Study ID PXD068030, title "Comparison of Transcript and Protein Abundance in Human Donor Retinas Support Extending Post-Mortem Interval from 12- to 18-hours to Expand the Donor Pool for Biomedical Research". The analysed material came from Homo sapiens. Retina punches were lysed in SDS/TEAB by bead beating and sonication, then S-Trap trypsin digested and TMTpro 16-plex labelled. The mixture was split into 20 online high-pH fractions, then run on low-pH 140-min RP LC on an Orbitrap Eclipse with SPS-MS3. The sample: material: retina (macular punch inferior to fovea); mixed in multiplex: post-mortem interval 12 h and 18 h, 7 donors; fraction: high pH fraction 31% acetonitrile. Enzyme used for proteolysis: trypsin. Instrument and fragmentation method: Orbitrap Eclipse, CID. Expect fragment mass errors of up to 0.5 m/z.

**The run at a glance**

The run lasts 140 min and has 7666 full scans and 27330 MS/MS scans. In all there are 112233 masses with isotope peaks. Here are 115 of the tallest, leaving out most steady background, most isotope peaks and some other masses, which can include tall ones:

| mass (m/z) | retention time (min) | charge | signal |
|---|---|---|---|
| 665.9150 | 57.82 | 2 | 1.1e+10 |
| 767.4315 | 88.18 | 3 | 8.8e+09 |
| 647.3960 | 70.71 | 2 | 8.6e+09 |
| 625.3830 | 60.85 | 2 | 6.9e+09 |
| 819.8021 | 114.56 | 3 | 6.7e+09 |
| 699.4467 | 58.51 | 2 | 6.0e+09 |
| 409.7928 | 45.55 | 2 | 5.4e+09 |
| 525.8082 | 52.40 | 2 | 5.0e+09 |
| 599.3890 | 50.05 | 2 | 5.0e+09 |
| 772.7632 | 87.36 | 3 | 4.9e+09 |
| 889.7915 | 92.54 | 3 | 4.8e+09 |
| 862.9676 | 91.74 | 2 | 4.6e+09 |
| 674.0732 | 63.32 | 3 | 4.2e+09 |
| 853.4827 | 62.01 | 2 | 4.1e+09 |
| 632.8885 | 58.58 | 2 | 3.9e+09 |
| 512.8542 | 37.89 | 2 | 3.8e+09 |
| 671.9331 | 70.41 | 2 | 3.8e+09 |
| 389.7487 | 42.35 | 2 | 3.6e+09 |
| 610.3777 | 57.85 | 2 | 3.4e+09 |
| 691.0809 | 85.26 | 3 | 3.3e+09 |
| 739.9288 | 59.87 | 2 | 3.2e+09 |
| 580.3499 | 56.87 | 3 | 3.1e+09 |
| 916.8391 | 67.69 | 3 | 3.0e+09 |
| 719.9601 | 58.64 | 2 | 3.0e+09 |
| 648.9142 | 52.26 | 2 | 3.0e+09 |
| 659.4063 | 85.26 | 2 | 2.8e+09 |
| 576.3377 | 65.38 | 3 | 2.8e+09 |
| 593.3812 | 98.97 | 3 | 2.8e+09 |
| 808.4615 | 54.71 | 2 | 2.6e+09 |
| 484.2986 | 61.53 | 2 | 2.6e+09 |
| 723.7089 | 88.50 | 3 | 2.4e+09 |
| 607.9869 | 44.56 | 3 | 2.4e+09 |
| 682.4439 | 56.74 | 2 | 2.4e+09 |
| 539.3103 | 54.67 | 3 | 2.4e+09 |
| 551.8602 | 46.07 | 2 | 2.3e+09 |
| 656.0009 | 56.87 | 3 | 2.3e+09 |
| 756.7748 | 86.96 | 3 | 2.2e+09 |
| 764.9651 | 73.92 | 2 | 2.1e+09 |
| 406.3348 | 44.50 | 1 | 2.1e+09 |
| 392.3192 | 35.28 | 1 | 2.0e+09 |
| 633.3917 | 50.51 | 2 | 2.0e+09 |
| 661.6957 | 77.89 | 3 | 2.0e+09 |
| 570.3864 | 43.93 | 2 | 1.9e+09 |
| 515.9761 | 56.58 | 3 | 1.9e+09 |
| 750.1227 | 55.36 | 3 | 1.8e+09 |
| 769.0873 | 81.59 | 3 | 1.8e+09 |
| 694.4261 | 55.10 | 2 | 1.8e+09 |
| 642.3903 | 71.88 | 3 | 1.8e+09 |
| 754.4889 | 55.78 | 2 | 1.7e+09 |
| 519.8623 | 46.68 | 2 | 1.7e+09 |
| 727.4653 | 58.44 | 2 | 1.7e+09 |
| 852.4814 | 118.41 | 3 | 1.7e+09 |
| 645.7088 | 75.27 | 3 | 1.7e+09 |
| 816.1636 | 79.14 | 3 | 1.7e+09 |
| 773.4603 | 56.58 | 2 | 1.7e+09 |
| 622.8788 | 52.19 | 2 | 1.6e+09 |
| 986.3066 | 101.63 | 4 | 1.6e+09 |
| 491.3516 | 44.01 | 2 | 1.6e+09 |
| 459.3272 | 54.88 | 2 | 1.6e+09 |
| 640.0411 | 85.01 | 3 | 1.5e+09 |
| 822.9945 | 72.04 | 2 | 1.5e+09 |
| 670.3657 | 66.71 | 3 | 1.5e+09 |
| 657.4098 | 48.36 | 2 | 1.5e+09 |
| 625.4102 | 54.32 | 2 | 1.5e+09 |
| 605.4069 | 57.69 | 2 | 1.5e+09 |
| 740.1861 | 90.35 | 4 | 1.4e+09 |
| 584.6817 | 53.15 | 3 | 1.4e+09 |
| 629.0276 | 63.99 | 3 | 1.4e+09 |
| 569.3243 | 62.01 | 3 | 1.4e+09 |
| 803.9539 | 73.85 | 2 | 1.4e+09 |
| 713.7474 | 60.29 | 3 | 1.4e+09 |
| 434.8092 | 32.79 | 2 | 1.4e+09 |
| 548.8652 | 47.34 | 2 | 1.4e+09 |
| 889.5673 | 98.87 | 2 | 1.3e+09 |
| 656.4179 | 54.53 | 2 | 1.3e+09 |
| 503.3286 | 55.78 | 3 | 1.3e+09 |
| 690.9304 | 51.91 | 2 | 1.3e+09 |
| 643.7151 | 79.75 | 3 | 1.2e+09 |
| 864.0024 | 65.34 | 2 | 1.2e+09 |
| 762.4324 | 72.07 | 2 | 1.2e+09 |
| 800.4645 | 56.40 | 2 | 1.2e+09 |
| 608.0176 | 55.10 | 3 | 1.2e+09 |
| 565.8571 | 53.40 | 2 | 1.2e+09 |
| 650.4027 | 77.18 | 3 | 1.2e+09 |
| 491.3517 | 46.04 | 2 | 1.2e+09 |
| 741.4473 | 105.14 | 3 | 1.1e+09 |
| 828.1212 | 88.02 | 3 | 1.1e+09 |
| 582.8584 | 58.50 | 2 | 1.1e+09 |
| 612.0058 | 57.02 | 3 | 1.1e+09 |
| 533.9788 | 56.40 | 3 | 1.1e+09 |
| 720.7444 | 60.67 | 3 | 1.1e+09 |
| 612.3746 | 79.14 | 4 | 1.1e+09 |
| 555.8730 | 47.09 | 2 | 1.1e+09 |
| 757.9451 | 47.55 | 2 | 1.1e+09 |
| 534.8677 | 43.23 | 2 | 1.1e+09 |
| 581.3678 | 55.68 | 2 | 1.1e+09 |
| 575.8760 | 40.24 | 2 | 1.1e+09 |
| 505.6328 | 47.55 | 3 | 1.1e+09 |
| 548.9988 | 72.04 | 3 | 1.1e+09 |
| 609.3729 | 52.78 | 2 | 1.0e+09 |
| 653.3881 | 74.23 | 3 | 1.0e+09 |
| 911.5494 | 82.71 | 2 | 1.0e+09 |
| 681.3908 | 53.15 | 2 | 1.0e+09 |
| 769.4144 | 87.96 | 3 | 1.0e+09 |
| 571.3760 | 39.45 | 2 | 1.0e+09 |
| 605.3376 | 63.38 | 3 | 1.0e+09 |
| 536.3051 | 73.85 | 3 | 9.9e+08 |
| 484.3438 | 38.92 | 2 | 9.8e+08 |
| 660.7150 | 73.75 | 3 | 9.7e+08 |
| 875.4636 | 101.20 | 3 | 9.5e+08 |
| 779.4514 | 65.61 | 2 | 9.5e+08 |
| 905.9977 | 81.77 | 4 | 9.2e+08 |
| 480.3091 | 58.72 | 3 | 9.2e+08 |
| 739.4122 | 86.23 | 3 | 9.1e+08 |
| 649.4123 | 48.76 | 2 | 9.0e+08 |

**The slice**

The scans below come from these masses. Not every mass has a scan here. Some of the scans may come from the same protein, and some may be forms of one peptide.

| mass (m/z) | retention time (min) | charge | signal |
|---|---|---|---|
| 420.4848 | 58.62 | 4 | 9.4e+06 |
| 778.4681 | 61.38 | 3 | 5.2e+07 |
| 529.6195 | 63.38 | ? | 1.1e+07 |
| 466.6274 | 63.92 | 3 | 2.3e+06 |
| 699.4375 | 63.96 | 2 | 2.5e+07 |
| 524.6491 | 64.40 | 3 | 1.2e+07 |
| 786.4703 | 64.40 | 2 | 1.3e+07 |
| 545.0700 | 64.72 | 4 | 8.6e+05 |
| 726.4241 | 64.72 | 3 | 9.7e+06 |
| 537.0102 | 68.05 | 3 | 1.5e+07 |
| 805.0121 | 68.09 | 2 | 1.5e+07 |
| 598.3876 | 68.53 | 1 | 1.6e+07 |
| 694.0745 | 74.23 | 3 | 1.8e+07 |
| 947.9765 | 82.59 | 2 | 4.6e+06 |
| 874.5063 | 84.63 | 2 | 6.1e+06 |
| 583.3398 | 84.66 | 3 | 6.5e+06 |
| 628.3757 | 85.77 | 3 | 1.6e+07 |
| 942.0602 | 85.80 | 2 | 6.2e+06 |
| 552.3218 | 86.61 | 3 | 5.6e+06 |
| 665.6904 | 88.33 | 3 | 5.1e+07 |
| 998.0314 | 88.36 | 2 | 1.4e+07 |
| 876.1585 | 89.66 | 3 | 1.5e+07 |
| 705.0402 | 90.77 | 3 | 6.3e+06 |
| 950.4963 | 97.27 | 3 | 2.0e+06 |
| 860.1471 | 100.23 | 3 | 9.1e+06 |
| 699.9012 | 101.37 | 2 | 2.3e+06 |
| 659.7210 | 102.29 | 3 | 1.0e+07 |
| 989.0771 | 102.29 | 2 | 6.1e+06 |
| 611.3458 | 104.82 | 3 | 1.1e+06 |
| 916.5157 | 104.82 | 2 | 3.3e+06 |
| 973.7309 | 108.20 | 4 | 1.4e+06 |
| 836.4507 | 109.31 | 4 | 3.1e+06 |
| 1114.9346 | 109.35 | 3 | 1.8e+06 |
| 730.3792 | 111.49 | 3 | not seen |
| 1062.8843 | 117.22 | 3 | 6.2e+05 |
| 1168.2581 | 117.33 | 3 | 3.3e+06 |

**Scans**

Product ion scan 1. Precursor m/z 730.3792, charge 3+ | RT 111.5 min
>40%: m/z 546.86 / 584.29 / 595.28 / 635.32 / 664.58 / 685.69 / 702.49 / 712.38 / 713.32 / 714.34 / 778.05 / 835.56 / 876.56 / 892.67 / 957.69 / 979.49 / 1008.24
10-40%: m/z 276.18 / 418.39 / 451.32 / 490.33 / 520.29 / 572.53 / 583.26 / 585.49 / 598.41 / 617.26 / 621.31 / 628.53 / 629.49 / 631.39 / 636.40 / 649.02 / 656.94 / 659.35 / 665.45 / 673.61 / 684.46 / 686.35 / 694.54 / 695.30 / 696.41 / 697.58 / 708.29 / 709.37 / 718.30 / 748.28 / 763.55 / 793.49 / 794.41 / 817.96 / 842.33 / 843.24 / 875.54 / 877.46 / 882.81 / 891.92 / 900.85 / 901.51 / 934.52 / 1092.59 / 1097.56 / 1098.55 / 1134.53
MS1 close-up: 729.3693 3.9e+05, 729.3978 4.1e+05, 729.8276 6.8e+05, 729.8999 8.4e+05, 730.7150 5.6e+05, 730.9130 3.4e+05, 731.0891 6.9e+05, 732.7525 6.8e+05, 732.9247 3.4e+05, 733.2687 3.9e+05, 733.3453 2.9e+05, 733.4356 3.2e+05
Suggested sequence: [+304.2071]-IGGGGFGEIYDALDMLTR
Conf.: fairly confident, 90%
Other contenders: none
From: Tau-tubulin kinase 2 (TTBK2, Q6IQ55)
Annotated peaks: 276.18 y2; 418.39 b1; 520.29 y4; 546.86 b9++; 628.53 b10++; 635.32 y5; 636.40 y5 iso1; 685.69 b11++; 712.38 b12-H2O++; 748.28 y6; 763.55 y13-H2O++; 778.05 b13++; 793.49 b6; 794.41 b6 iso1; 835.56 b14++; 891.92 b15-H2O++; 900.85 b15++; 934.52 y8; 957.69 b16++; 979.49 b8; 1008.24 b17++; 1092.59 b9; 1097.56 y9; 1098.55 y9 iso1

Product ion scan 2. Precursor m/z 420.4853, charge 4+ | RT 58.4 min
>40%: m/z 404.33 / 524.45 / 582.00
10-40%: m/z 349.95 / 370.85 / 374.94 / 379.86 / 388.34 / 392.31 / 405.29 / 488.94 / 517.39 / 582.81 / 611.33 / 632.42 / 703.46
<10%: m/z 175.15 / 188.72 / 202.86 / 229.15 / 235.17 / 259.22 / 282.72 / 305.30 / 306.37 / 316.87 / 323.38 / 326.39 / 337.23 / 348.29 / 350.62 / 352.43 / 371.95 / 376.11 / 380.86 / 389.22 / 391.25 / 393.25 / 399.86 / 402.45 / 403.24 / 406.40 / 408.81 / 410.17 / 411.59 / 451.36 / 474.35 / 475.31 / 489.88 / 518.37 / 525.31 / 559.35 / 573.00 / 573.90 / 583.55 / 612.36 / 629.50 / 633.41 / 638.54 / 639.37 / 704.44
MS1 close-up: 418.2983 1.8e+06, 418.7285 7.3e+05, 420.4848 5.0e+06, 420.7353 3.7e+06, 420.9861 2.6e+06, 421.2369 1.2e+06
Suggested sequence: [+304.2071]-VLDAMPHHWIR
Conf.: confident, 99%
Other contenders: none
From: Diacylglycerol kinase epsilon (DGKE, P52429)
Annotated peaks: 349.95 y8+++; 374.94 y5++; 388.34 y9+++; 404.33 b1; 405.29 b1 iso1; 474.35 y3; 475.31 y3 iso1; 488.94 y7++; 517.39 b2; 518.37 b2 iso1; 524.45 y8++; 582.00 y9++; 611.33 y4; 612.36 y4 iso1; 632.42 b3; 633.41 b3 iso1; 638.54 y10++; 703.46 b4; 704.44 b4 iso1

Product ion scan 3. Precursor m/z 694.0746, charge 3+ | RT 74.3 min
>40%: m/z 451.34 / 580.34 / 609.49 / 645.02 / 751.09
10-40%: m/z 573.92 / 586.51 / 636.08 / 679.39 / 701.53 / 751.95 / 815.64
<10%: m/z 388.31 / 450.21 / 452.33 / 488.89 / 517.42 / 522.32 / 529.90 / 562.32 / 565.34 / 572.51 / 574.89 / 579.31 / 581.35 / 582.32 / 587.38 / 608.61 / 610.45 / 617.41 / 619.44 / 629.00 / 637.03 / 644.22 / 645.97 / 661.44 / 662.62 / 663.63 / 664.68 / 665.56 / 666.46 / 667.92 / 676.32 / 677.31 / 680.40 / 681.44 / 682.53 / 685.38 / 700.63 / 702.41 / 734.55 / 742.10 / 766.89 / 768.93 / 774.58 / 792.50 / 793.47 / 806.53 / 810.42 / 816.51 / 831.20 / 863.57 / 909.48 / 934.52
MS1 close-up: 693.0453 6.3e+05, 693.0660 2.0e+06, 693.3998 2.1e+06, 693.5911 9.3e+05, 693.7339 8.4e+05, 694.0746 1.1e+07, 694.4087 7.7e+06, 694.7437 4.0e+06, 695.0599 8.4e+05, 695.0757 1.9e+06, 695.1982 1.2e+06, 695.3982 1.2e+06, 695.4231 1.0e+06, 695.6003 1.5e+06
Suggested sequence: [+304.2071]-AAQLC[+57.0215]GAGLAAIVEK[+304.2071]
Conf.: confident, 99%
Other contenders: none
From: Hexokinase HKDC1 (HKDC1, Q2TB90)
Annotated peaks: 451.34 y1; 452.33 y1 iso1; 517.42 b8++; 573.92 b9++; 580.34 y2; 581.35 y2 iso1; 609.49 b10++; 636.08 b11-H2O++; 645.02 b11++; 679.39 y3; 680.40 y3 iso1; 701.53 b12++; 751.09 b13++; 792.50 y4; 793.47 y4 iso1; 815.64 b14++; 863.57 y5; 934.52 y6

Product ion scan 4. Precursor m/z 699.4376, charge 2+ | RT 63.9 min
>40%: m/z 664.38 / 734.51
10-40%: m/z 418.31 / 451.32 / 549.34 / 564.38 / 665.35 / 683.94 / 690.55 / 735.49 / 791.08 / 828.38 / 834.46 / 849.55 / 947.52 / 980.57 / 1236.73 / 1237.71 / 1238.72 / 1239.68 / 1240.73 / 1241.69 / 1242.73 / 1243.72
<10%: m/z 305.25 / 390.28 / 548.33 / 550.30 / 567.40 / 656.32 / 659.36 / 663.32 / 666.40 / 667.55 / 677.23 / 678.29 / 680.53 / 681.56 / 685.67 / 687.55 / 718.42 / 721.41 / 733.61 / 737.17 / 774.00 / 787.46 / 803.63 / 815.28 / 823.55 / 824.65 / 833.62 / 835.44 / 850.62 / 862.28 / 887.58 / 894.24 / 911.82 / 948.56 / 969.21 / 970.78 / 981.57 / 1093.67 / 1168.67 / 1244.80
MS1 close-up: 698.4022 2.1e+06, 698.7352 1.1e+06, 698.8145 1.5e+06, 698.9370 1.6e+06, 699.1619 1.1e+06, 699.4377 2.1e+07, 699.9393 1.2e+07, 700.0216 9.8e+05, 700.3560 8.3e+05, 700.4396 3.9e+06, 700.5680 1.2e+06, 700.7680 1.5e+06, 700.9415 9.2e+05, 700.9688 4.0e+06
Suggested sequence: [+304.2071]-MEVAVLK[+304.2071]
Conf.: fairly confident, 95%
Other contenders: none
From: Tau-tubulin kinase 2 (TTBK2, Q6IQ55) (or a close relative)
Annotated peaks: 451.32 y1; 564.38 y2; 664.38 b3; 665.35 b3 iso1; 690.55 prec-H2O++; 734.51 y4; 833.62 y5; 834.46 b5; 835.44 b5 iso1; 947.52 b6; 948.56 b6 iso1

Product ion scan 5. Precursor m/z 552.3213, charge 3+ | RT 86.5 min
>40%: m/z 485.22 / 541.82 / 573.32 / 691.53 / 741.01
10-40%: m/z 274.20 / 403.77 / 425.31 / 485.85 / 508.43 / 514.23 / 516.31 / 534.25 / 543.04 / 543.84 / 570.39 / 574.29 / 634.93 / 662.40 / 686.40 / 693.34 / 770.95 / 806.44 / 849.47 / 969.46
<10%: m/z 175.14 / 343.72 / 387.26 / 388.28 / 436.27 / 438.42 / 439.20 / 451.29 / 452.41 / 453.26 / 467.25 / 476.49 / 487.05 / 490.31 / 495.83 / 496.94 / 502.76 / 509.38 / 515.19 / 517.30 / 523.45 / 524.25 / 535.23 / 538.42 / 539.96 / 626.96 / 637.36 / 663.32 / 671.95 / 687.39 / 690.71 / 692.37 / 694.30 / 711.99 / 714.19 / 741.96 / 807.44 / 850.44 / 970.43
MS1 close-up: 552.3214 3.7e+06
Suggested sequence: [+304.2071]-MISGLYLGELVR
Conf.: confident, 99%
Other contenders: none
From: Hexokinase HKDC1 (HKDC1, Q2TB90)
Annotated peaks: 175.14 y1; 274.20 y2; 343.72 y6++; 387.26 y3; 403.77 b5++; 425.31 y7++; 436.27 b1; 485.22 b6++; 516.31 y4; 517.30 y4 iso1; 541.82 b7++; 570.39 b8++; 573.32 y5; 574.29 y5 iso1; 634.93 b9++; 686.40 y6; 687.39 y6 iso1; 691.53 b10++; 693.34 b4; 694.30 b4 iso1; 741.01 b11++; 806.44 b5; 807.44 b5 iso1; 849.47 y7; 850.44 y7 iso1; 969.46 b6; 970.43 b6 iso1

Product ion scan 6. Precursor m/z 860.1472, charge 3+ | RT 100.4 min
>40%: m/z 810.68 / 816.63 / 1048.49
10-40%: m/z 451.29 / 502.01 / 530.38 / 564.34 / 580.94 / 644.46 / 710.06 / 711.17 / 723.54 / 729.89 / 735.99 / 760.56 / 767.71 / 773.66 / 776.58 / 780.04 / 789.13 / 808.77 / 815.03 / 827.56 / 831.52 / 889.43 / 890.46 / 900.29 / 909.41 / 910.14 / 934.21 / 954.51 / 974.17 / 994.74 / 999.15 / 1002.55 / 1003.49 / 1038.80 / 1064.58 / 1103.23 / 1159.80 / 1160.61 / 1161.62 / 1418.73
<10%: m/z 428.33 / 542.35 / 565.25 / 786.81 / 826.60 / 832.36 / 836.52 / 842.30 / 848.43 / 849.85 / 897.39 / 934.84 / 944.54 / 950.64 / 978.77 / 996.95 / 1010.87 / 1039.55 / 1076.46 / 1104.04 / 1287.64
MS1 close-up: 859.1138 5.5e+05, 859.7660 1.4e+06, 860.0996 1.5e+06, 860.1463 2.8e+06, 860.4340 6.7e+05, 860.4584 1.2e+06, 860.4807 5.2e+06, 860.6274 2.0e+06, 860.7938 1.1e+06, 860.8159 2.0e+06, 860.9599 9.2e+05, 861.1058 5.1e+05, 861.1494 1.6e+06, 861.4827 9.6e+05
Suggested sequence: [+304.2071]-LGDWLLGTPQK[+304.2071]EEELEL
Conf.: confident, 99%
Other contenders: none
From: Small integral membrane protein 40 (SMIM40, Q5STR5)
Annotated peaks: 580.94 b8++; 710.06 y9++; 760.56 y10++; 776.58 b4; 789.13 y11++; 889.43 b5; 890.46 b5 iso1; 909.41 b11++; 974.17 b12++; 1002.55 b6; 1003.49 b6 iso1; 1038.80 b13++; 1103.23 b14++; 1159.80 b15++; 1418.73 y9

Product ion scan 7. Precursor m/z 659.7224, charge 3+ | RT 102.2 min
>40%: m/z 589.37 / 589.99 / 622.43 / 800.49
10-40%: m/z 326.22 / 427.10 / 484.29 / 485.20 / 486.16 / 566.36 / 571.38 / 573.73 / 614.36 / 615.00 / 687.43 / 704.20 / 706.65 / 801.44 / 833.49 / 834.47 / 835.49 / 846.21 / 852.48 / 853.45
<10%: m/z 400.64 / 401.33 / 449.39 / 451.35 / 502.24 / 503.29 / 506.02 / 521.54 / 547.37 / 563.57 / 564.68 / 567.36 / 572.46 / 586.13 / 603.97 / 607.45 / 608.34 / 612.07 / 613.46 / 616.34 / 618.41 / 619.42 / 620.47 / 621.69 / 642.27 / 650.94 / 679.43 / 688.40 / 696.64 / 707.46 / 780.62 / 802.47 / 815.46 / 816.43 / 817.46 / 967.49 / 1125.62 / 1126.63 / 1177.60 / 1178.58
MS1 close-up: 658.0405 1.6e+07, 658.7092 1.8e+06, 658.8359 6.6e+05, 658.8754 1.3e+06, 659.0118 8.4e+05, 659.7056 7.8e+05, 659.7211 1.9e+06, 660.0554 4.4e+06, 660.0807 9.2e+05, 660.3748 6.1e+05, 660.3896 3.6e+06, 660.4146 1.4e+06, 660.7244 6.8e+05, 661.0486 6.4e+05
Suggested sequence: [+304.2071]-VPWIPLDPLAPDLAR
Conf.: fairly confident, 90%
Other contenders: none
From: Bifunctional peptidase and (3S)-lysyl hydroxylase JMJD7 (JMJD7, P0C870)
Annotated peaks: 427.10 y8++; 484.29 y9++; 563.57 b7++; 571.38 y5; 572.46 y5 iso1; 589.37 y11++; 612.07 b8++; 642.27 y6; 687.43 b3; 688.40 b3 iso1; 704.20 b10++; 800.49 b4; 801.44 b4 iso1; 834.47 y8-H2O; 835.49 y8-NH3; 852.48 y8; 853.45 y8 iso1; 967.49 y9; 1125.62 b7; 1126.63 b7 iso1; 1177.60 y11; 1178.58 y11 iso1

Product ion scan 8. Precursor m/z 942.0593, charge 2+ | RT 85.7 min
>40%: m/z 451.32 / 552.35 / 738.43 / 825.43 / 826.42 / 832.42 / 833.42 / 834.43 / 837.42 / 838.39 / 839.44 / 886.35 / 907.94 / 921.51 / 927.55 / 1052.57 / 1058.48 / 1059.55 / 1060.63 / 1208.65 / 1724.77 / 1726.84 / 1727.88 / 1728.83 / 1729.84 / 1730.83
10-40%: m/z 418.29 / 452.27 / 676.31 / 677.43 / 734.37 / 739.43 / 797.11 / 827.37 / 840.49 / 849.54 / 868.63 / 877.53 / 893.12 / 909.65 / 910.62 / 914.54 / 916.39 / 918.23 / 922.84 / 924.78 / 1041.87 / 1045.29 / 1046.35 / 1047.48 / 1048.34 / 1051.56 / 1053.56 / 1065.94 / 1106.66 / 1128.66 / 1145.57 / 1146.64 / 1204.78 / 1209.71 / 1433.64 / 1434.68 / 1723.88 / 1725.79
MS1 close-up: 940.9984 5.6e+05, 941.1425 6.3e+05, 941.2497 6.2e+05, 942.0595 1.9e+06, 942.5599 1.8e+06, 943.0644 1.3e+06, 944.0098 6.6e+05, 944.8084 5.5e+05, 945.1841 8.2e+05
Suggested sequence: [+304.2071]-LEEGVLLSWTK[+304.2071]
Conf.: confident, 99%
Other contenders: none
From: Hexokinase HKDC1 (HKDC1, Q2TB90)
Annotated peaks: 418.29 b1; 451.32 y1; 552.35 y2; 676.31 b3; 738.43 y3; 825.43 y4; 832.42 b5; 927.55 b6-H2O; 1051.56 y6; 1145.57 b8

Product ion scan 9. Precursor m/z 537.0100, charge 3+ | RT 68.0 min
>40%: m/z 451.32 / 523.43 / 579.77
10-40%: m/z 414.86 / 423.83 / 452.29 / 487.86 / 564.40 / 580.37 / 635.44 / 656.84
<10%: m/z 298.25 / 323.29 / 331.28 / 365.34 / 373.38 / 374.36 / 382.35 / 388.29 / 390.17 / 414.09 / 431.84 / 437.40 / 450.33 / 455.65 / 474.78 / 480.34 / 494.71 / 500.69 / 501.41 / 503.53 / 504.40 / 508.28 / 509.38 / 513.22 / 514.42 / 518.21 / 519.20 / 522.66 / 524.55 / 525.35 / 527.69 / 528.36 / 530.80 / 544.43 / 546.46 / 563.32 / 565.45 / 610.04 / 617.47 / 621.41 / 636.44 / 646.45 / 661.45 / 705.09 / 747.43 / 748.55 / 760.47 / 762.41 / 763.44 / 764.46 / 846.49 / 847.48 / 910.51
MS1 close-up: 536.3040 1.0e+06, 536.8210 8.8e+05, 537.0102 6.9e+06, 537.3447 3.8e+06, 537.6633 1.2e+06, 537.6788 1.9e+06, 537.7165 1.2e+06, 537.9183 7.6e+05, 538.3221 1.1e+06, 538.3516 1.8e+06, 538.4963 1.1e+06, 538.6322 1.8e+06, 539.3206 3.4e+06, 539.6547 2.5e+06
Suggested sequence: [+304.2071]-LEVTVQALK[+304.2071]
Conf.: confident, 99%
Other contenders: none
From: Myosin-14 (MYH14, Q7Z406)
Annotated peaks: 382.35 y4++; 414.86 b5-H2O++; 423.83 b5++; 431.84 y5++; 451.32 y1; 452.29 y1 iso1; 487.86 b6++; 514.42 b7-H2O++; 523.43 b7++; 564.40 y2; 565.45 y2 iso1; 579.77 b8++; 635.44 y3; 636.44 y3 iso1; 646.45 b3; 747.43 b4; 748.55 b4 iso1; 763.44 y4; 764.46 y4 iso1; 846.49 b5; 847.48 b5 iso1

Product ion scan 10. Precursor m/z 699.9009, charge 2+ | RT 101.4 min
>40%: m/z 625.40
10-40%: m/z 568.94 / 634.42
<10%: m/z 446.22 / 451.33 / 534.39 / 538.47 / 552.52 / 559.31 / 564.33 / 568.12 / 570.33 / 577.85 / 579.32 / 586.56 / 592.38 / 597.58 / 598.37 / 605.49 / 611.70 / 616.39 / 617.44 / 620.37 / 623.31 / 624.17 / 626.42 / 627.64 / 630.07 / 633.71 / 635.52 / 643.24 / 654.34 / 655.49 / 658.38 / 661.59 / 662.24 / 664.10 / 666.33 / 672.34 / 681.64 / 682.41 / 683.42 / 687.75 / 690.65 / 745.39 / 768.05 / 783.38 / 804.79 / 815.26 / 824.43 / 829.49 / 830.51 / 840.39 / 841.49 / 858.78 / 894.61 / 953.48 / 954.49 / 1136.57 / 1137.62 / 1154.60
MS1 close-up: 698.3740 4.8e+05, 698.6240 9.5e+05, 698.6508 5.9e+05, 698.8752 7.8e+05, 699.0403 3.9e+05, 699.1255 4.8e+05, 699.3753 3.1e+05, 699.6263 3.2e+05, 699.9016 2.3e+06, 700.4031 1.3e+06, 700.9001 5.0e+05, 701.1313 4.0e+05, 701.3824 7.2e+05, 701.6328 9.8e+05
Suggested sequence: [+304.2071]-YSVWIGGSIL
Conf.: leaning, 80%
Other contenders: something unlisted - doubtful, 20%
From: Actin, cytoplasmic 2 (ACTG1, P63261) (or a close relative), if the peptide is right
Annotated peaks: 446.22 y5; 559.31 y6; 654.34 b3; 655.49 b3 iso1; 840.39 b4; 841.49 b4 iso1; 953.48 b5; 954.49 b5 iso1; 1136.57 b8-H2O; 1137.62 b8-H2O iso1; 1154.60 b8

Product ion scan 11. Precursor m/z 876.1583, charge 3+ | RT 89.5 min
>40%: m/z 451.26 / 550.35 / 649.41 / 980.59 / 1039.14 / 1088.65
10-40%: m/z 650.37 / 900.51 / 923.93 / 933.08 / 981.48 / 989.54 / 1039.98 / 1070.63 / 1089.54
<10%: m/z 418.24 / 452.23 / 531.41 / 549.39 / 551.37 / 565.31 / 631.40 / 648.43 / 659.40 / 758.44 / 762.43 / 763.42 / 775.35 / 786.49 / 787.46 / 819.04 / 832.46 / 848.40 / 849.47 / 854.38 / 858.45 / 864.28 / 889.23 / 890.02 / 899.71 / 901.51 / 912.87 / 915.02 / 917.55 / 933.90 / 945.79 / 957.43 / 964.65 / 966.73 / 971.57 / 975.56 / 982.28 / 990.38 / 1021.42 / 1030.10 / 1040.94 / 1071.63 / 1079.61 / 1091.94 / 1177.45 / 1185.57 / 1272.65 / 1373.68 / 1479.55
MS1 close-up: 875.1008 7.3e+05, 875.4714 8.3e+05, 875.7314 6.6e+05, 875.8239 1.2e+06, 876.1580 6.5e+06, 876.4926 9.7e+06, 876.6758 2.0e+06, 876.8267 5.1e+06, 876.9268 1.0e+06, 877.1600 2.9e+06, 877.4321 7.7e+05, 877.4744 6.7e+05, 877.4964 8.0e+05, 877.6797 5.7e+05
Suggested sequence: [+304.2071]-ILQQLGLDSTC[+57.0215]EDSIVVK[+304.2071]
Conf.: confident, 99%
Other contenders: none
From: Hexokinase HKDC1 (HKDC1, Q2TB90)
Annotated peaks: 418.24 b1; 451.26 y1; 452.23 y1 iso1; 531.41 b2; 550.35 y2; 551.37 y2 iso1; 649.41 y3; 650.37 y3 iso1; 659.40 b3; 758.44 b11-H2O++; 762.43 y4; 763.42 y4 iso1; 787.46 b4; 900.51 b5; 901.51 b5 iso1; 923.93 b14-H2O++; 933.08 b14++; 957.43 b6; 964.65 y6; 980.59 b15-H2O++; 989.54 b15++; 1030.10 b16-H2O++; 1039.14 b16++; 1070.63 b7; 1071.63 b7 iso1; 1079.61 b17-H2O++; 1088.65 b17++; 1185.57 b8; 1272.65 b9; 1373.68 b10

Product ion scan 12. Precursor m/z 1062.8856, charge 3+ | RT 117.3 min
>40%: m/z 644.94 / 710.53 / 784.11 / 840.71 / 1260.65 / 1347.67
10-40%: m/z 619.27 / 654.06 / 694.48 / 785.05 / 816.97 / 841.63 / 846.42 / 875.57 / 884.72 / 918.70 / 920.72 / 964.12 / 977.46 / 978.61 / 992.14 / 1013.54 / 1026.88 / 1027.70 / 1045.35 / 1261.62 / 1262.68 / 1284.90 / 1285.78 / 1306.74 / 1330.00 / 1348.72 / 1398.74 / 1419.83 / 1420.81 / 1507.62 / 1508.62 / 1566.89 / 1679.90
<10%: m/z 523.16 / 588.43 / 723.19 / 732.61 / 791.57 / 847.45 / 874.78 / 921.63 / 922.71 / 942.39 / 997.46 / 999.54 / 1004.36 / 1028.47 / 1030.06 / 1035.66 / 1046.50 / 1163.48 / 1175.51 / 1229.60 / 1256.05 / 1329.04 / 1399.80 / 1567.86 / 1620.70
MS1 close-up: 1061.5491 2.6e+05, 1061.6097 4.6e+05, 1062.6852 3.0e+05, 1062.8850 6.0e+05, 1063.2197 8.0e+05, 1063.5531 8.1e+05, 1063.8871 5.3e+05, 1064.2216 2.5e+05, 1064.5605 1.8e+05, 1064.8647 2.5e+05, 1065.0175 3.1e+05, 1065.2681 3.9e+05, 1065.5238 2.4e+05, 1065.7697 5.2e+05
Suggested sequence: [+304.2071]-IYLPEADSILFLC[+57.0215]SPSVMNLDDLTR
Conf.: confident, 99%
Other contenders: none
From: Guanylate cyclase soluble subunit beta-1 (GUCY1B1, Q02153)
Annotated peaks: 619.27 y5; 654.06 b9++; 694.48 b3; 710.53 b10++; 784.11 b11++; 791.57 b4; 840.71 b12++; 846.42 y7; 847.45 y7 iso1; 875.57 y15-H2O++; 884.72 y15++; 920.72 b13++; 964.12 b14++; 977.46 y8; 978.61 y8 iso1; 997.46 y17++; 1163.48 y10; 1175.51 b8-H2O; 1260.65 y11; 1261.62 y11 iso1; 1284.90 b20++; 1306.74 b9; 1347.67 y12; 1348.72 y12 iso1; 1419.83 b10; 1420.81 b10 iso1; 1507.62 y13; 1508.62 y13 iso1; 1566.89 b11; 1567.86 b11 iso1; 1620.70 y14; 1679.90 b12

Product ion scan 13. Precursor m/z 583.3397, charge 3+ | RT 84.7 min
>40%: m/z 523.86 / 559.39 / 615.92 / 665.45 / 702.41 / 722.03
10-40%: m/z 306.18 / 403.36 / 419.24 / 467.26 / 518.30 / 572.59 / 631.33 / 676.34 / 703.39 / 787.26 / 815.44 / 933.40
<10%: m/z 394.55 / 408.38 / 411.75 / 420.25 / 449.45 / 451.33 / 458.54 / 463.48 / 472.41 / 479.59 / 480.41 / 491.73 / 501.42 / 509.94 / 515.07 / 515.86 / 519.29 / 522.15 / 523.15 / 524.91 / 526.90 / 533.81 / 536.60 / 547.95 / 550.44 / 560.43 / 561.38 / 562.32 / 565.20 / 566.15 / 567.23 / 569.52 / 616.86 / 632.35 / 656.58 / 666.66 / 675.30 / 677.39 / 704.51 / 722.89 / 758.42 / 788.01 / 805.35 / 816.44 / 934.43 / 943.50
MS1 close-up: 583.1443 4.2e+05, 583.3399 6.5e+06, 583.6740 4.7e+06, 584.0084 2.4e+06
Suggested sequence: [+304.2071]-GSLNEQIALVLMR
Conf.: confident, 99%
Other contenders: none
From: Acyl-CoA-binding domain-containing protein 5 (ACBD5, Q5T8D3)
Annotated peaks: 306.18 y2; 403.36 b5++; 408.38 y7++; 419.24 y3; 420.25 y3 iso1; 467.26 b6++; 472.41 y8++; 518.30 y4; 519.29 y4 iso1; 523.86 b7++; 559.39 b8++; 615.92 b9++; 631.33 y5; 632.35 y5 iso1; 665.45 b10++; 676.34 b4; 677.39 b4 iso1; 702.41 y6; 703.39 y6 iso1; 722.03 b11++; 787.26 b12++ or b5-H2O; 805.35 b5; 815.44 y7; 816.44 y7 iso1; 933.40 b6; 934.43 b6 iso1; 943.50 y8

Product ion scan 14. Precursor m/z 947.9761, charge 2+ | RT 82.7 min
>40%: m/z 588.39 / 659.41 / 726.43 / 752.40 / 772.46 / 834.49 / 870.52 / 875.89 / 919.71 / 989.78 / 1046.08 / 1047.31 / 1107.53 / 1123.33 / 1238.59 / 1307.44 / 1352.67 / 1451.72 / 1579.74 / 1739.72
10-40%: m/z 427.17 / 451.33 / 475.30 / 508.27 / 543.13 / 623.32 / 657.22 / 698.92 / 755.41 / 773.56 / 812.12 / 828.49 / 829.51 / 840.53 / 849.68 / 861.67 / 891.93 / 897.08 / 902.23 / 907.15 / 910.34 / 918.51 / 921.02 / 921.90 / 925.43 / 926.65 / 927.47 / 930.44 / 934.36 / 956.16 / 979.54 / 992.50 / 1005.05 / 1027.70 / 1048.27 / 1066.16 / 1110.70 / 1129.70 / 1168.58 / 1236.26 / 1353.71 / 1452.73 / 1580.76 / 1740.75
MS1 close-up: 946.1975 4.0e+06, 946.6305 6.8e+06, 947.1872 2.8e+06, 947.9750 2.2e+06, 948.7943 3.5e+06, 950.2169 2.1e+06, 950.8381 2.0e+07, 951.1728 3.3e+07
Suggested sequence: [+304.2071]-GLLALGDYMNVQC[+57.0215]H
Conf.: confident, 99%
Other contenders: none
From: Eukaryotic initiation factor 4A-III (EIF4A3, P38919)
Annotated peaks: 475.30 b2; 543.13 y4; 588.39 b3; 657.22 y5; 659.41 b4; 772.46 b5; 773.56 b5 iso1; 829.51 b6; 934.36 y7-NH3; 1107.53 b8; 1123.33 y9; 1238.59 b9; 1307.44 y11; 1352.67 b10; 1353.71 b10 iso1; 1451.72 b11; 1452.73 b11 iso1; 1579.74 b12; 1580.76 b12 iso1; 1739.72 b13; 1740.75 b13 iso1

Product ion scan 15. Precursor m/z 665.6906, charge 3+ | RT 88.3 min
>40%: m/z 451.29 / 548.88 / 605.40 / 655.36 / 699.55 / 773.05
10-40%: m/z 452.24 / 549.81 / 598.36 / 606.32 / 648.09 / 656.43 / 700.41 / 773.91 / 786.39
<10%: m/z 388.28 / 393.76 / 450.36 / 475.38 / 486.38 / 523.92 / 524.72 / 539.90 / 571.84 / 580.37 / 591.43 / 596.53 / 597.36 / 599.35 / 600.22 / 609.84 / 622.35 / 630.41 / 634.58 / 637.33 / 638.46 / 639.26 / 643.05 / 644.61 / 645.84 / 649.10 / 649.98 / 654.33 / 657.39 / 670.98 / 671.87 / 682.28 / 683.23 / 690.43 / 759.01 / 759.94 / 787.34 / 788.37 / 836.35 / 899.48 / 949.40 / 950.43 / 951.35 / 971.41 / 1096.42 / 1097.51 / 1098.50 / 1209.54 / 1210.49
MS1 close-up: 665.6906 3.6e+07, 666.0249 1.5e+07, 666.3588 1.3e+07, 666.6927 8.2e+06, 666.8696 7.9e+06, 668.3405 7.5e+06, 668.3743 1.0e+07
Suggested sequence: [+304.2071]-FDDPGLM[+15.9949]LMGFK[+304.2071]
Conf.: confident, 99%
Other contenders: none
From: X-ray repair cross-complementing protein 6 (XRCC6, P12956)
Annotated peaks: 450.36 y5++; 451.29 y1; 475.38 b6++; 523.92 y6++; 548.88 b7++; 598.36 y2; 599.35 y2 iso1; 605.40 b8++; 637.33 y3-H2O; 655.36 y3; 656.43 y3 iso1; 670.98 b9++; 682.28 b3; 683.23 b3 iso1; 699.55 b10++; 773.05 b11++; 786.39 y4; 787.34 y4 iso1; 836.35 b5; 899.48 y5; 949.40 b6; 950.43 b6 iso1; 1096.42 b7; 1097.51 b7 iso1; 1209.54 b8; 1210.49 b8 iso1

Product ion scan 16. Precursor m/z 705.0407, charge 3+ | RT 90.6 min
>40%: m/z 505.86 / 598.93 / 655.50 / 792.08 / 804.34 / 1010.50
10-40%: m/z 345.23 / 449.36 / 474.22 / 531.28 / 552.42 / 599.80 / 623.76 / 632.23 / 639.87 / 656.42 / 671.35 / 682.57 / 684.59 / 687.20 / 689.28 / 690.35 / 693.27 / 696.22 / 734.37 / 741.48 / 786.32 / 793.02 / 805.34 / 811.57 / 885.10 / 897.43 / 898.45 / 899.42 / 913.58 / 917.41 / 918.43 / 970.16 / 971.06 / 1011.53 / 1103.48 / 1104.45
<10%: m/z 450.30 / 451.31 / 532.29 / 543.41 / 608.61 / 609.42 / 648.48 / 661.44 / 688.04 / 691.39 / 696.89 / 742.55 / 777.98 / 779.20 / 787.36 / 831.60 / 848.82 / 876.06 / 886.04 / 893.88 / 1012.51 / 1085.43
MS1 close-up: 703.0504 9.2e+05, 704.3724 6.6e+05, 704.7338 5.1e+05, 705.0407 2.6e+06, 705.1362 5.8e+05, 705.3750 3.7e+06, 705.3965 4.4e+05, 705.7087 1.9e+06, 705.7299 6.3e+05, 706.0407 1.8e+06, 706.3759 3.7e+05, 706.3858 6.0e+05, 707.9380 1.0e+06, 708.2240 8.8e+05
Suggested sequence: [+304.2071]-VQAMYIWIDGTGEGLR
Conf.: confident, 99%
Other contenders: none
From: Glutamine synthetase (GLUL, P15104)
Annotated peaks: 345.23 y3; 474.22 y4; 505.86 b6++; 531.28 y5; 543.41 y10-H2O++; 552.42 y10++; 598.93 b7++; 632.23 y6; 655.50 b8++; 689.28 y7; 734.37 b4; 741.48 b10++; 786.32 y8-H2O; 792.08 b11++; 804.34 y8; 805.34 y8 iso1; 811.57 b12-H2O++; 876.06 b13-H2O++; 885.10 b13++; 897.43 b5; 898.45 b5 iso1; 899.42 y9-H2O; 913.58 b14++; 917.41 y9; 918.43 y9 iso1; 970.16 b15++; 1010.50 b6; 1011.53 b6 iso1; 1103.48 y10; 1104.45 y10 iso1

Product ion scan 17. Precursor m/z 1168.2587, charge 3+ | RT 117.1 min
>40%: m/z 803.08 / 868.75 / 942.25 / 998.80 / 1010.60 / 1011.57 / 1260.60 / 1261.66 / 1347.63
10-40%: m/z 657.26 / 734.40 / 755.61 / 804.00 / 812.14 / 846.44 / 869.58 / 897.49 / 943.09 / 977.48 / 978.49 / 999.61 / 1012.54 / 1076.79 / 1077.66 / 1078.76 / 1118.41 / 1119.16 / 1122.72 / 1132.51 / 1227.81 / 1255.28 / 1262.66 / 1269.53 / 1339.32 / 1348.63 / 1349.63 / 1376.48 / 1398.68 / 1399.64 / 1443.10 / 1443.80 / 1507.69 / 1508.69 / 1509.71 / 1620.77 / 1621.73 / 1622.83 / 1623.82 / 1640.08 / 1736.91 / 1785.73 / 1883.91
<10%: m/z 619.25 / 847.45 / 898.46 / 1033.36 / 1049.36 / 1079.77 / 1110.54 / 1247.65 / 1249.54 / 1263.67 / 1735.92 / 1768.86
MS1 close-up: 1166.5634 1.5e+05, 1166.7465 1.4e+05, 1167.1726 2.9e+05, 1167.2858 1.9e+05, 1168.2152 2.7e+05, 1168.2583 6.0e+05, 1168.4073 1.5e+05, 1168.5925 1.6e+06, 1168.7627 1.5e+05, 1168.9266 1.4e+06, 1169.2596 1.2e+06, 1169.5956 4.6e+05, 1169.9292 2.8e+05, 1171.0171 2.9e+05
Compared with scan 12, this peptide measures about 316.12 Da heavier. Recurring here: that scan's y5, y7, y8, y11, y12, y13 and y14. Moved by the same mass, divided by the ion's charge: scan 12's b3 to 1010.60 (b6 here), b9 to 1622.83 (b12 here), b10 to 1735.92 (b13 here), b11++ to 942.25 (b14++ here), b12++ to 998.80 (b15++ here).
Suggested sequence: [+304.2071]-GQMIYLPEADSILFLC[+57.0215]SPSVMNLDDLTR
Conf.: confident, 99%
Other contenders: none
From: Guanylate cyclase soluble subunit beta-1 (GUCY1B1, Q02153)
Annotated peaks: 619.25 y5; 734.40 b4; 846.44 y7; 847.45 y7 iso1; 897.49 b5; 898.46 b5 iso1; 942.25 b14++; 977.48 y8; 978.49 y8 iso1; 998.80 b15++; 1010.60 b6; 1011.57 b6 iso1; 1260.60 y11; 1261.66 y11 iso1; 1347.63 y12; 1348.63 y12 iso1; 1507.69 y13; 1508.69 y13 iso1; 1620.77 y14; 1621.73 y14 iso1; 1622.83 b12; 1623.82 b12 iso1; 1735.92 b13; 1736.91 b13 iso1

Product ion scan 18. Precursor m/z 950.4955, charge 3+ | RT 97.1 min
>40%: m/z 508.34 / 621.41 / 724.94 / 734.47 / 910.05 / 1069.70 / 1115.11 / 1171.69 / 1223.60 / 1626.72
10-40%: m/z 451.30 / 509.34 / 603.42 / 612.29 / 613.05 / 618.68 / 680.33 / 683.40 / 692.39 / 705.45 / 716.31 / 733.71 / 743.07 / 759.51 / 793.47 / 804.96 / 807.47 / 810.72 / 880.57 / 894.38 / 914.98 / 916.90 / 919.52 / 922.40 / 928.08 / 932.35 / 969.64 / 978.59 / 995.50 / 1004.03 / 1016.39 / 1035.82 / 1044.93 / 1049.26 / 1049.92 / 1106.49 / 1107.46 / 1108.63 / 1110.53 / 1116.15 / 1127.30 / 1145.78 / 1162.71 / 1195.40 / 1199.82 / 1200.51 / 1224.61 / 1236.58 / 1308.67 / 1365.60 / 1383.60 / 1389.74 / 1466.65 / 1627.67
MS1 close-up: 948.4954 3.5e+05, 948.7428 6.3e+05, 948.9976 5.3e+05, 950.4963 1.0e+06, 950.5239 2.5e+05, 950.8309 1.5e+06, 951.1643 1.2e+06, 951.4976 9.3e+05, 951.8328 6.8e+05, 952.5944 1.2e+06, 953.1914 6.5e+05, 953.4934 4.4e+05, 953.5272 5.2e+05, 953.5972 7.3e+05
Suggested sequence: [+304.2071]-EVFLSNLEETC[+57.0215]PMTC[+57.0215]ILGK[+304.2071]
Conf.: confident, 99%
Other contenders: none
From: Protein polybromo-1 (PBRM1, Q86U86)
Annotated peaks: 451.30 y1; 508.34 y2; 509.34 y2 iso1; 612.29 y8++; 621.41 y3; 680.33 b3; 683.40 b9++ or y9-H2O++; 692.39 y9++; 724.94 b10-H2O++; 733.71 b10++ or y10-H2O++; 734.47 y4; 743.07 y10++; 793.47 b4; 804.96 b11-H2O++; 807.47 y11++; 880.57 b5; 894.38 y5; 928.08 b13++; 969.64 b14-H2O++; 978.59 b14++; 995.50 y6; 1107.46 b7; 1108.63 b7 iso1; 1115.11 b16++; 1162.71 b17-H2O++; 1171.69 b17++; 1223.60 y8; 1224.61 y8 iso1; 1236.58 b8; 1365.60 b9; 1383.60 y9; 1466.65 b10; 1626.72 b11; 1627.67 b11 iso1

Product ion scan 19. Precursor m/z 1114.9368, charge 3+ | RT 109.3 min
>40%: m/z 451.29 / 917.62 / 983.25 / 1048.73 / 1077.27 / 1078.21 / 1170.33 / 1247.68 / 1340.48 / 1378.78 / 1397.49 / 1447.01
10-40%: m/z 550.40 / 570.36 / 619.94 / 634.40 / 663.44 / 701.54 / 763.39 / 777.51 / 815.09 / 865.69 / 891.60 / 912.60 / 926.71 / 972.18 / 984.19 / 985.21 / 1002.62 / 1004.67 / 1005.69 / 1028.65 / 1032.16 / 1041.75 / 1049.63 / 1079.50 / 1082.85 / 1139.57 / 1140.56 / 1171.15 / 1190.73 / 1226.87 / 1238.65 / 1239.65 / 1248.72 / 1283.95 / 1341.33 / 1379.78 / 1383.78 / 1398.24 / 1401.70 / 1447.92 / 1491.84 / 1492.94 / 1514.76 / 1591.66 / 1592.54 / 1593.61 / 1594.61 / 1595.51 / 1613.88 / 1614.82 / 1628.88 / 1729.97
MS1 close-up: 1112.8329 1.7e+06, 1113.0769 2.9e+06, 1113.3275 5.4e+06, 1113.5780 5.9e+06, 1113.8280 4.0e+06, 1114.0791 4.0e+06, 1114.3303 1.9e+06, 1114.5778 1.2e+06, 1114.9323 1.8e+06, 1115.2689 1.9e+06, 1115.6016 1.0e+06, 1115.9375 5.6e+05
Suggested sequence: [+304.2071]-SLEEFNDVYLVTHLMGADLNNIVK[+304.2071]
Conf.: confident, 99%
Other contenders: none
From: Mitogen-activated protein kinase 14 (MAPK14, Q16539)
Annotated peaks: 451.29 y1; 550.40 y2; 570.36 b7++; 619.94 b8++; 634.40 b3; 663.44 y3; 701.54 b9++; 763.39 b4; 777.51 y4; 815.09 y12++; 865.69 y13++; 891.60 y5; 917.62 b13-H2O++; 926.71 b13++; 983.25 b14++; 1004.67 y6; 1005.69 y6 iso1; 1048.73 b15++; 1077.27 b16++; 1139.57 b7; 1140.56 b7 iso1; 1170.33 b18++; 1190.73 y8; 1226.87 b19++; 1238.65 b8; 1239.65 b8 iso1; 1247.68 y9; 1248.72 y9 iso1; 1283.95 b20++; 1340.48 b21++; 1378.78 y10; 1379.78 y10 iso1; 1383.78 b9-H2O; 1397.49 b22++; 1401.70 b9; 1447.01 b23++; 1491.84 y11; 1492.94 y11 iso1; 1514.76 b10; 1613.88 b11; 1614.82 b11 iso1; 1628.88 y12; 1729.97 y13

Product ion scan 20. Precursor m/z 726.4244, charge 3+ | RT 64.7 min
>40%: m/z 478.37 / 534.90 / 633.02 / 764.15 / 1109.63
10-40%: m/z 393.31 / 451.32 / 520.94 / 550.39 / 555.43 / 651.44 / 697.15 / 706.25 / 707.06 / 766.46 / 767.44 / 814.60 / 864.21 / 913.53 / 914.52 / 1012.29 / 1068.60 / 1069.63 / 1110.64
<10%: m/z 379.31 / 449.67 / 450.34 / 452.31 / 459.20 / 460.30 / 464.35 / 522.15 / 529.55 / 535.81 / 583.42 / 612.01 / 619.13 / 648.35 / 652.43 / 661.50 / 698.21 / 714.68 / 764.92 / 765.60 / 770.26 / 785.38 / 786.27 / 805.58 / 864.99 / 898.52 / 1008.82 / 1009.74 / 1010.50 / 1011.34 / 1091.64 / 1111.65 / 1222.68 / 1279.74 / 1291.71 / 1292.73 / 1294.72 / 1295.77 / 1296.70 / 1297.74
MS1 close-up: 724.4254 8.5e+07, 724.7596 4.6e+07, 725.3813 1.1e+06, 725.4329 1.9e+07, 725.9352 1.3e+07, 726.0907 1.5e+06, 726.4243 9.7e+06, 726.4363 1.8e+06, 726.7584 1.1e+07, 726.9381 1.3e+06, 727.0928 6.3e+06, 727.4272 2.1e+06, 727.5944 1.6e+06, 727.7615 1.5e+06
Suggested sequence: [+304.2071]-GGQTHLGLPVFN[+0.9840]TVK[+304.2071]
Conf.: confident, 99%
Other contenders: none
From: Succinate--CoA ligase [ADP/GDP-forming] subunit alpha, mitochondrial (SUCLG1, P53597)
Annotated peaks: 393.31 b5++; 449.67 b6++; 451.32 y1; 452.31 y1 iso1; 478.37 b7++; 534.90 b8++; 550.39 y2; 555.43 y7++; 583.42 b9++; 612.01 y8++; 633.02 b10++; 648.35 b4; 651.44 y3; 652.43 y3 iso1; 697.15 y10++; 706.25 b11++; 764.15 b12++; 765.60 y11++; 766.46 y4; 785.38 b5; 786.27 b5 iso1; 814.60 b13++; 864.21 b14++; 898.52 b6; 913.53 y5; 914.52 y5 iso1; 1068.60 b8; 1069.63 b8 iso1; 1091.64 y7-H2O; 1109.63 y7; 1110.64 y7 iso1; 1222.68 y8; 1279.74 y9

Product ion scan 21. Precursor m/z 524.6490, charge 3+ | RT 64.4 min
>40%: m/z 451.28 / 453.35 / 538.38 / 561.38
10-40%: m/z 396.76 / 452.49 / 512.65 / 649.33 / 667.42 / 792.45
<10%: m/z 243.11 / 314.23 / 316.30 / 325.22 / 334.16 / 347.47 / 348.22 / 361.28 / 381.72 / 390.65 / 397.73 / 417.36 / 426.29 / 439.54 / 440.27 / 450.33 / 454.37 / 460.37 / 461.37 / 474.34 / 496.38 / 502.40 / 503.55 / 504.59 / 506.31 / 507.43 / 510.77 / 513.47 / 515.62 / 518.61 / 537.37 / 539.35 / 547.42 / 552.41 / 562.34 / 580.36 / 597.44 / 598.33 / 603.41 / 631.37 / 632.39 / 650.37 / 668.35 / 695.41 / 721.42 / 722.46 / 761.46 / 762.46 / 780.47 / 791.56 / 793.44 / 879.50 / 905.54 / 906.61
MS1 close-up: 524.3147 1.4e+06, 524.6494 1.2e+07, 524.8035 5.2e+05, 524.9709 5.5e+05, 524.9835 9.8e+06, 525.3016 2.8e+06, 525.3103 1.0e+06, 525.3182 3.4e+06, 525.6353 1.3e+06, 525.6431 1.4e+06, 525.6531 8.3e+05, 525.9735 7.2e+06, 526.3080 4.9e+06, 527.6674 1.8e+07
Suggested sequence: [+304.2071]-MTIAALESK[+304.2071]
Conf.: confident, 99%
Other contenders: none
From: Myosin-14 (MYH14, Q7Z406)
Annotated peaks: 361.28 b4++; 396.76 b5++; 451.28 y1; 453.35 b6++; 537.37 b2; 538.38 y2; 539.35 y2 iso1; 561.38 b8++; 649.33 y3-H2O; 667.42 y3; 668.35 y3 iso1; 721.42 b4; 722.46 b4 iso1; 780.47 y4; 792.45 b5; 793.44 b5 iso1; 905.54 b6; 906.61 b6 iso1

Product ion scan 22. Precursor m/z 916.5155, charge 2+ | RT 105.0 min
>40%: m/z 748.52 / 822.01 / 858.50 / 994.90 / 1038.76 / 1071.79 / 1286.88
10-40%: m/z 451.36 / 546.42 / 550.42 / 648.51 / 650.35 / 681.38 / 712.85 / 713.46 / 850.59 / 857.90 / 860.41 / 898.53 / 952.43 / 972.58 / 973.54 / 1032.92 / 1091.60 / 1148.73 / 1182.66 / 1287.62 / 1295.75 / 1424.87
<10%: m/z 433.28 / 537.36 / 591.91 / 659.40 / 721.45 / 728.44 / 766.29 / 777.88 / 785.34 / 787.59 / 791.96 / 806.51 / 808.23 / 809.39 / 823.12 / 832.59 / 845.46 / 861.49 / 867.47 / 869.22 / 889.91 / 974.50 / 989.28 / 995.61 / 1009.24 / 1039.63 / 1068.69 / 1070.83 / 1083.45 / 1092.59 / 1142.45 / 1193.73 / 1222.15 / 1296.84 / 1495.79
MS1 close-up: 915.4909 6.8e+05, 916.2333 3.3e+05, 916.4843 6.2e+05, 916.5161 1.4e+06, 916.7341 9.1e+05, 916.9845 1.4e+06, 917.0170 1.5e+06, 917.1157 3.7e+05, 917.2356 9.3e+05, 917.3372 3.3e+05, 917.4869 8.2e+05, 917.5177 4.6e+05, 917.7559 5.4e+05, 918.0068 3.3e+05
Suggested sequence: [+304.2071]-QLLQANPILEAFGN
Conf.: fairly confident, 90%
Other contenders: [+304.2071]-QIIQANPLLEAFGN - doubtful, 10%
From: Myosin-14 (MYH14, Q7Z406) (or a close relative)
Annotated peaks under the best match: 433.28 b1; 537.36 y5; 546.42 b2; 650.35 y6; 659.40 b3; 787.59 b4; 858.50 b5; 860.41 y8; 861.49 y8 iso1; 972.58 b6; 973.54 b6 iso1; 1182.66 b8; 1286.88 y12; 1295.75 b9; 1296.84 b9 iso1; 1424.87 b10; 1495.79 b11

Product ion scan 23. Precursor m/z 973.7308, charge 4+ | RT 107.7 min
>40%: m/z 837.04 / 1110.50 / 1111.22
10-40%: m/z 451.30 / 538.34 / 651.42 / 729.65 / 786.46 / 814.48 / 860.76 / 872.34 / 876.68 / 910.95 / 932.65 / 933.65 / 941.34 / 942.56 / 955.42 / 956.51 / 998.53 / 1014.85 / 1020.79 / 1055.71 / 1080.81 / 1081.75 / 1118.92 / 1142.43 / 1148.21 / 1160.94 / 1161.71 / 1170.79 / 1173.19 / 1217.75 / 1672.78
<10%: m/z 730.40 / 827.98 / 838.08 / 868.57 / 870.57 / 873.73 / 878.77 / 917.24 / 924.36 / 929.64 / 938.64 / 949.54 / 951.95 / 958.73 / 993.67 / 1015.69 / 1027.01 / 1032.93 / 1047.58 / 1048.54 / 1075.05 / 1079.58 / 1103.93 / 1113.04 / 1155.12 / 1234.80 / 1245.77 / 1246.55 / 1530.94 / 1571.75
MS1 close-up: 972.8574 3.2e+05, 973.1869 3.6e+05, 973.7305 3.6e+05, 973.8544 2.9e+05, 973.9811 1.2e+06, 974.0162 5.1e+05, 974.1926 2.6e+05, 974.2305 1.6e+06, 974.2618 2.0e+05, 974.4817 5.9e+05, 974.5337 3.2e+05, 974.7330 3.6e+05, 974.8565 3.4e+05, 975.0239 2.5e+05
Suggested sequence: [+304.2071]-AMFESQSEDELTPFDMSIQC[+57.0215]IQSVYISK[+304.2071]
Conf.: fairly confident, 90%
Other contenders: none
From: X-ray repair cross-complementing protein 6 (XRCC6, P12956)
Annotated peaks: 451.30 y1; 538.34 y2; 651.42 y3; 786.46 b11++; 814.48 y4; 837.04 b12++; 870.57 b5; 998.53 b6; 1110.50 y16++; 1160.94 y17++; 1173.19 b18-H2O++; 1217.75 y18++; 1246.55 b19++; 1530.94 b24-H2O++; 1571.75 b11; 1672.78 b12

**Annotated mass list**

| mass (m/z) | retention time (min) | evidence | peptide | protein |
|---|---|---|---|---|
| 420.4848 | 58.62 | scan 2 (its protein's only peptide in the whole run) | [+304.2071]-VLDAMPHHWIR | DGKE (rests on one peptide) |
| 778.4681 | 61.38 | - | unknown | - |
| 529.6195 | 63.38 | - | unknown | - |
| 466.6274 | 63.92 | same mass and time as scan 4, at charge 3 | [+304.2071]-MEVAVLK[+304.2071] | TTBK2 (or a close relative) |
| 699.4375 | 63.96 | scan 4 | [+304.2071]-MEVAVLK[+304.2071] | TTBK2 (or a close relative) |
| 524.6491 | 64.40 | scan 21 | [+304.2071]-MTIAALESK[+304.2071] | MYH14 |
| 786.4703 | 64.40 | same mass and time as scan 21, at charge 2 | [+304.2071]-MTIAALESK[+304.2071] | MYH14 |
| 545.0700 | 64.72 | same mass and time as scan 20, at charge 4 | [+304.2071]-GGQTHLGLPVFN[+0.9840]TVK[+304.2071] | SUCLG1 |
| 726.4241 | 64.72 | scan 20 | [+304.2071]-GGQTHLGLPVFN[+0.9840]TVK[+304.2071] | SUCLG1 |
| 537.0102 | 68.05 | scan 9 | [+304.2071]-LEVTVQALK[+304.2071] | MYH14 |
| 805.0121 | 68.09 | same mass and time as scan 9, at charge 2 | [+304.2071]-LEVTVQALK[+304.2071] | MYH14 |
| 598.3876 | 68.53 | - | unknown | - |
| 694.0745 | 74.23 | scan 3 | [+304.2071]-AAQLC[+57.0215]GAGLAAIVEK[+304.2071] | HKDC1 |
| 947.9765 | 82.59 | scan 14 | [+304.2071]-GLLALGDYMNVQC[+57.0215]H | EIF4A3 |
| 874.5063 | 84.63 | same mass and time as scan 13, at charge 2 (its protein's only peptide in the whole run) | [+304.2071]-GSLNEQIALVLMR | ACBD5 (rests on one peptide) |
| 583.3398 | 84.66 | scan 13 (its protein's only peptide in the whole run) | [+304.2071]-GSLNEQIALVLMR | ACBD5 (rests on one peptide) |
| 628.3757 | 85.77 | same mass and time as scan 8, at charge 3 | [+304.2071]-LEEGVLLSWTK[+304.2071] | HKDC1 |
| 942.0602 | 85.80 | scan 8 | [+304.2071]-LEEGVLLSWTK[+304.2071] | HKDC1 |
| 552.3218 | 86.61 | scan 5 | [+304.2071]-MISGLYLGELVR | HKDC1 |
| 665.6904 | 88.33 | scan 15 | [+304.2071]-FDDPGLM[+15.9949]LMGFK[+304.2071] | XRCC6 |
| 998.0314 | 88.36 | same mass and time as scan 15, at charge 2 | [+304.2071]-FDDPGLM[+15.9949]LMGFK[+304.2071] | XRCC6 |
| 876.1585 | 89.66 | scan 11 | [+304.2071]-ILQQLGLDSTC[+57.0215]EDSIVVK[+304.2071] | HKDC1 |
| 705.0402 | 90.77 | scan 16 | [+304.2071]-VQAMYIWIDGTGEGLR | GLUL |
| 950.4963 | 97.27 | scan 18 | [+304.2071]-EVFLSNLEETC[+57.0215]PMTC[+57.0215]ILGK[+304.2071] | PBRM1 |
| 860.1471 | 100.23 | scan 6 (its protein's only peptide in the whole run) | [+304.2071]-LGDWLLGTPQK[+304.2071]EEELEL | SMIM40 (rests on one peptide) |
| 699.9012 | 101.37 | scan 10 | [+304.2071]-YSVWIGGSIL (uncertain) | ACTG1 (or a close relative), if the peptide is right |
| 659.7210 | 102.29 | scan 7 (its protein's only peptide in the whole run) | [+304.2071]-VPWIPLDPLAPDLAR | JMJD7 (rests on one peptide) |
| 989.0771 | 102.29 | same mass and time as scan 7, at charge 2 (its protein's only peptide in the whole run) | [+304.2071]-VPWIPLDPLAPDLAR | JMJD7 (rests on one peptide) |
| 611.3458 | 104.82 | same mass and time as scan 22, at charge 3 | [+304.2071]-QLLQANPILEAFGN | MYH14 (or a close relative) |
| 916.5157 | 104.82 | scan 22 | [+304.2071]-QLLQANPILEAFGN | MYH14 (or a close relative) |
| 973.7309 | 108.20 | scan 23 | [+304.2071]-AMFESQSEDELTPFDMSIQC[+57.0215]IQSVYISK[+304.2071] | XRCC6 |
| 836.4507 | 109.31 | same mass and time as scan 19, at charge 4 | [+304.2071]-SLEEFNDVYLVTHLMGADLNNIVK[+304.2071] | MAPK14 |
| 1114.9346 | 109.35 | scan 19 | [+304.2071]-SLEEFNDVYLVTHLMGADLNNIVK[+304.2071] | MAPK14 |
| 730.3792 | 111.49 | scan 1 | [+304.2071]-IGGGGFGEIYDALDMLTR | TTBK2 |
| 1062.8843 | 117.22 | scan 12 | [+304.2071]-IYLPEADSILFLC[+57.0215]SPSVMNLDDLTR | GUCY1B1 |
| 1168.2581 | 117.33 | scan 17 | [+304.2071]-GQMIYLPEADSILFLC[+57.0215]SPSVMNLDDLTR | GUCY1B1 |

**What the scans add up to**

- Scans 1 and 4: 2 peptides of Tau-tubulin kinase 2 (TTBK2, Q6IQ55). These scans cover residues 27-44 and 63-69 of its 1244 residues. 1 of the peptides could also come from a close relative.
- Scans 3, 5, 8 and 11: 4 peptides of Hexokinase HKDC1 (HKDC1, Q2TB90). These scans cover residues 163-173, 296-307, 802-819 and 829-843 of its 917 residues.
- Scans 9, 21 and 22: 3 peptides of Myosin-14 (MYH14, Q7Z406). These scans cover residues 237-250, 1582-1590 and 1831-1839 of its 1995 residues. 1 of the peptides could also come from a close relative.
- Scans 12 and 17: 2 peptides of Guanylate cyclase soluble subunit beta-1 (GUCY1B1, Q02153). These scans cover residues 308-335 of its 619 residues.
- Scans 15 and 23: 2 peptides of X-ray repair cross-complementing protein 6 (XRCC6, P12956). These scans cover residues 47-74 and 340-351 of its 609 residues.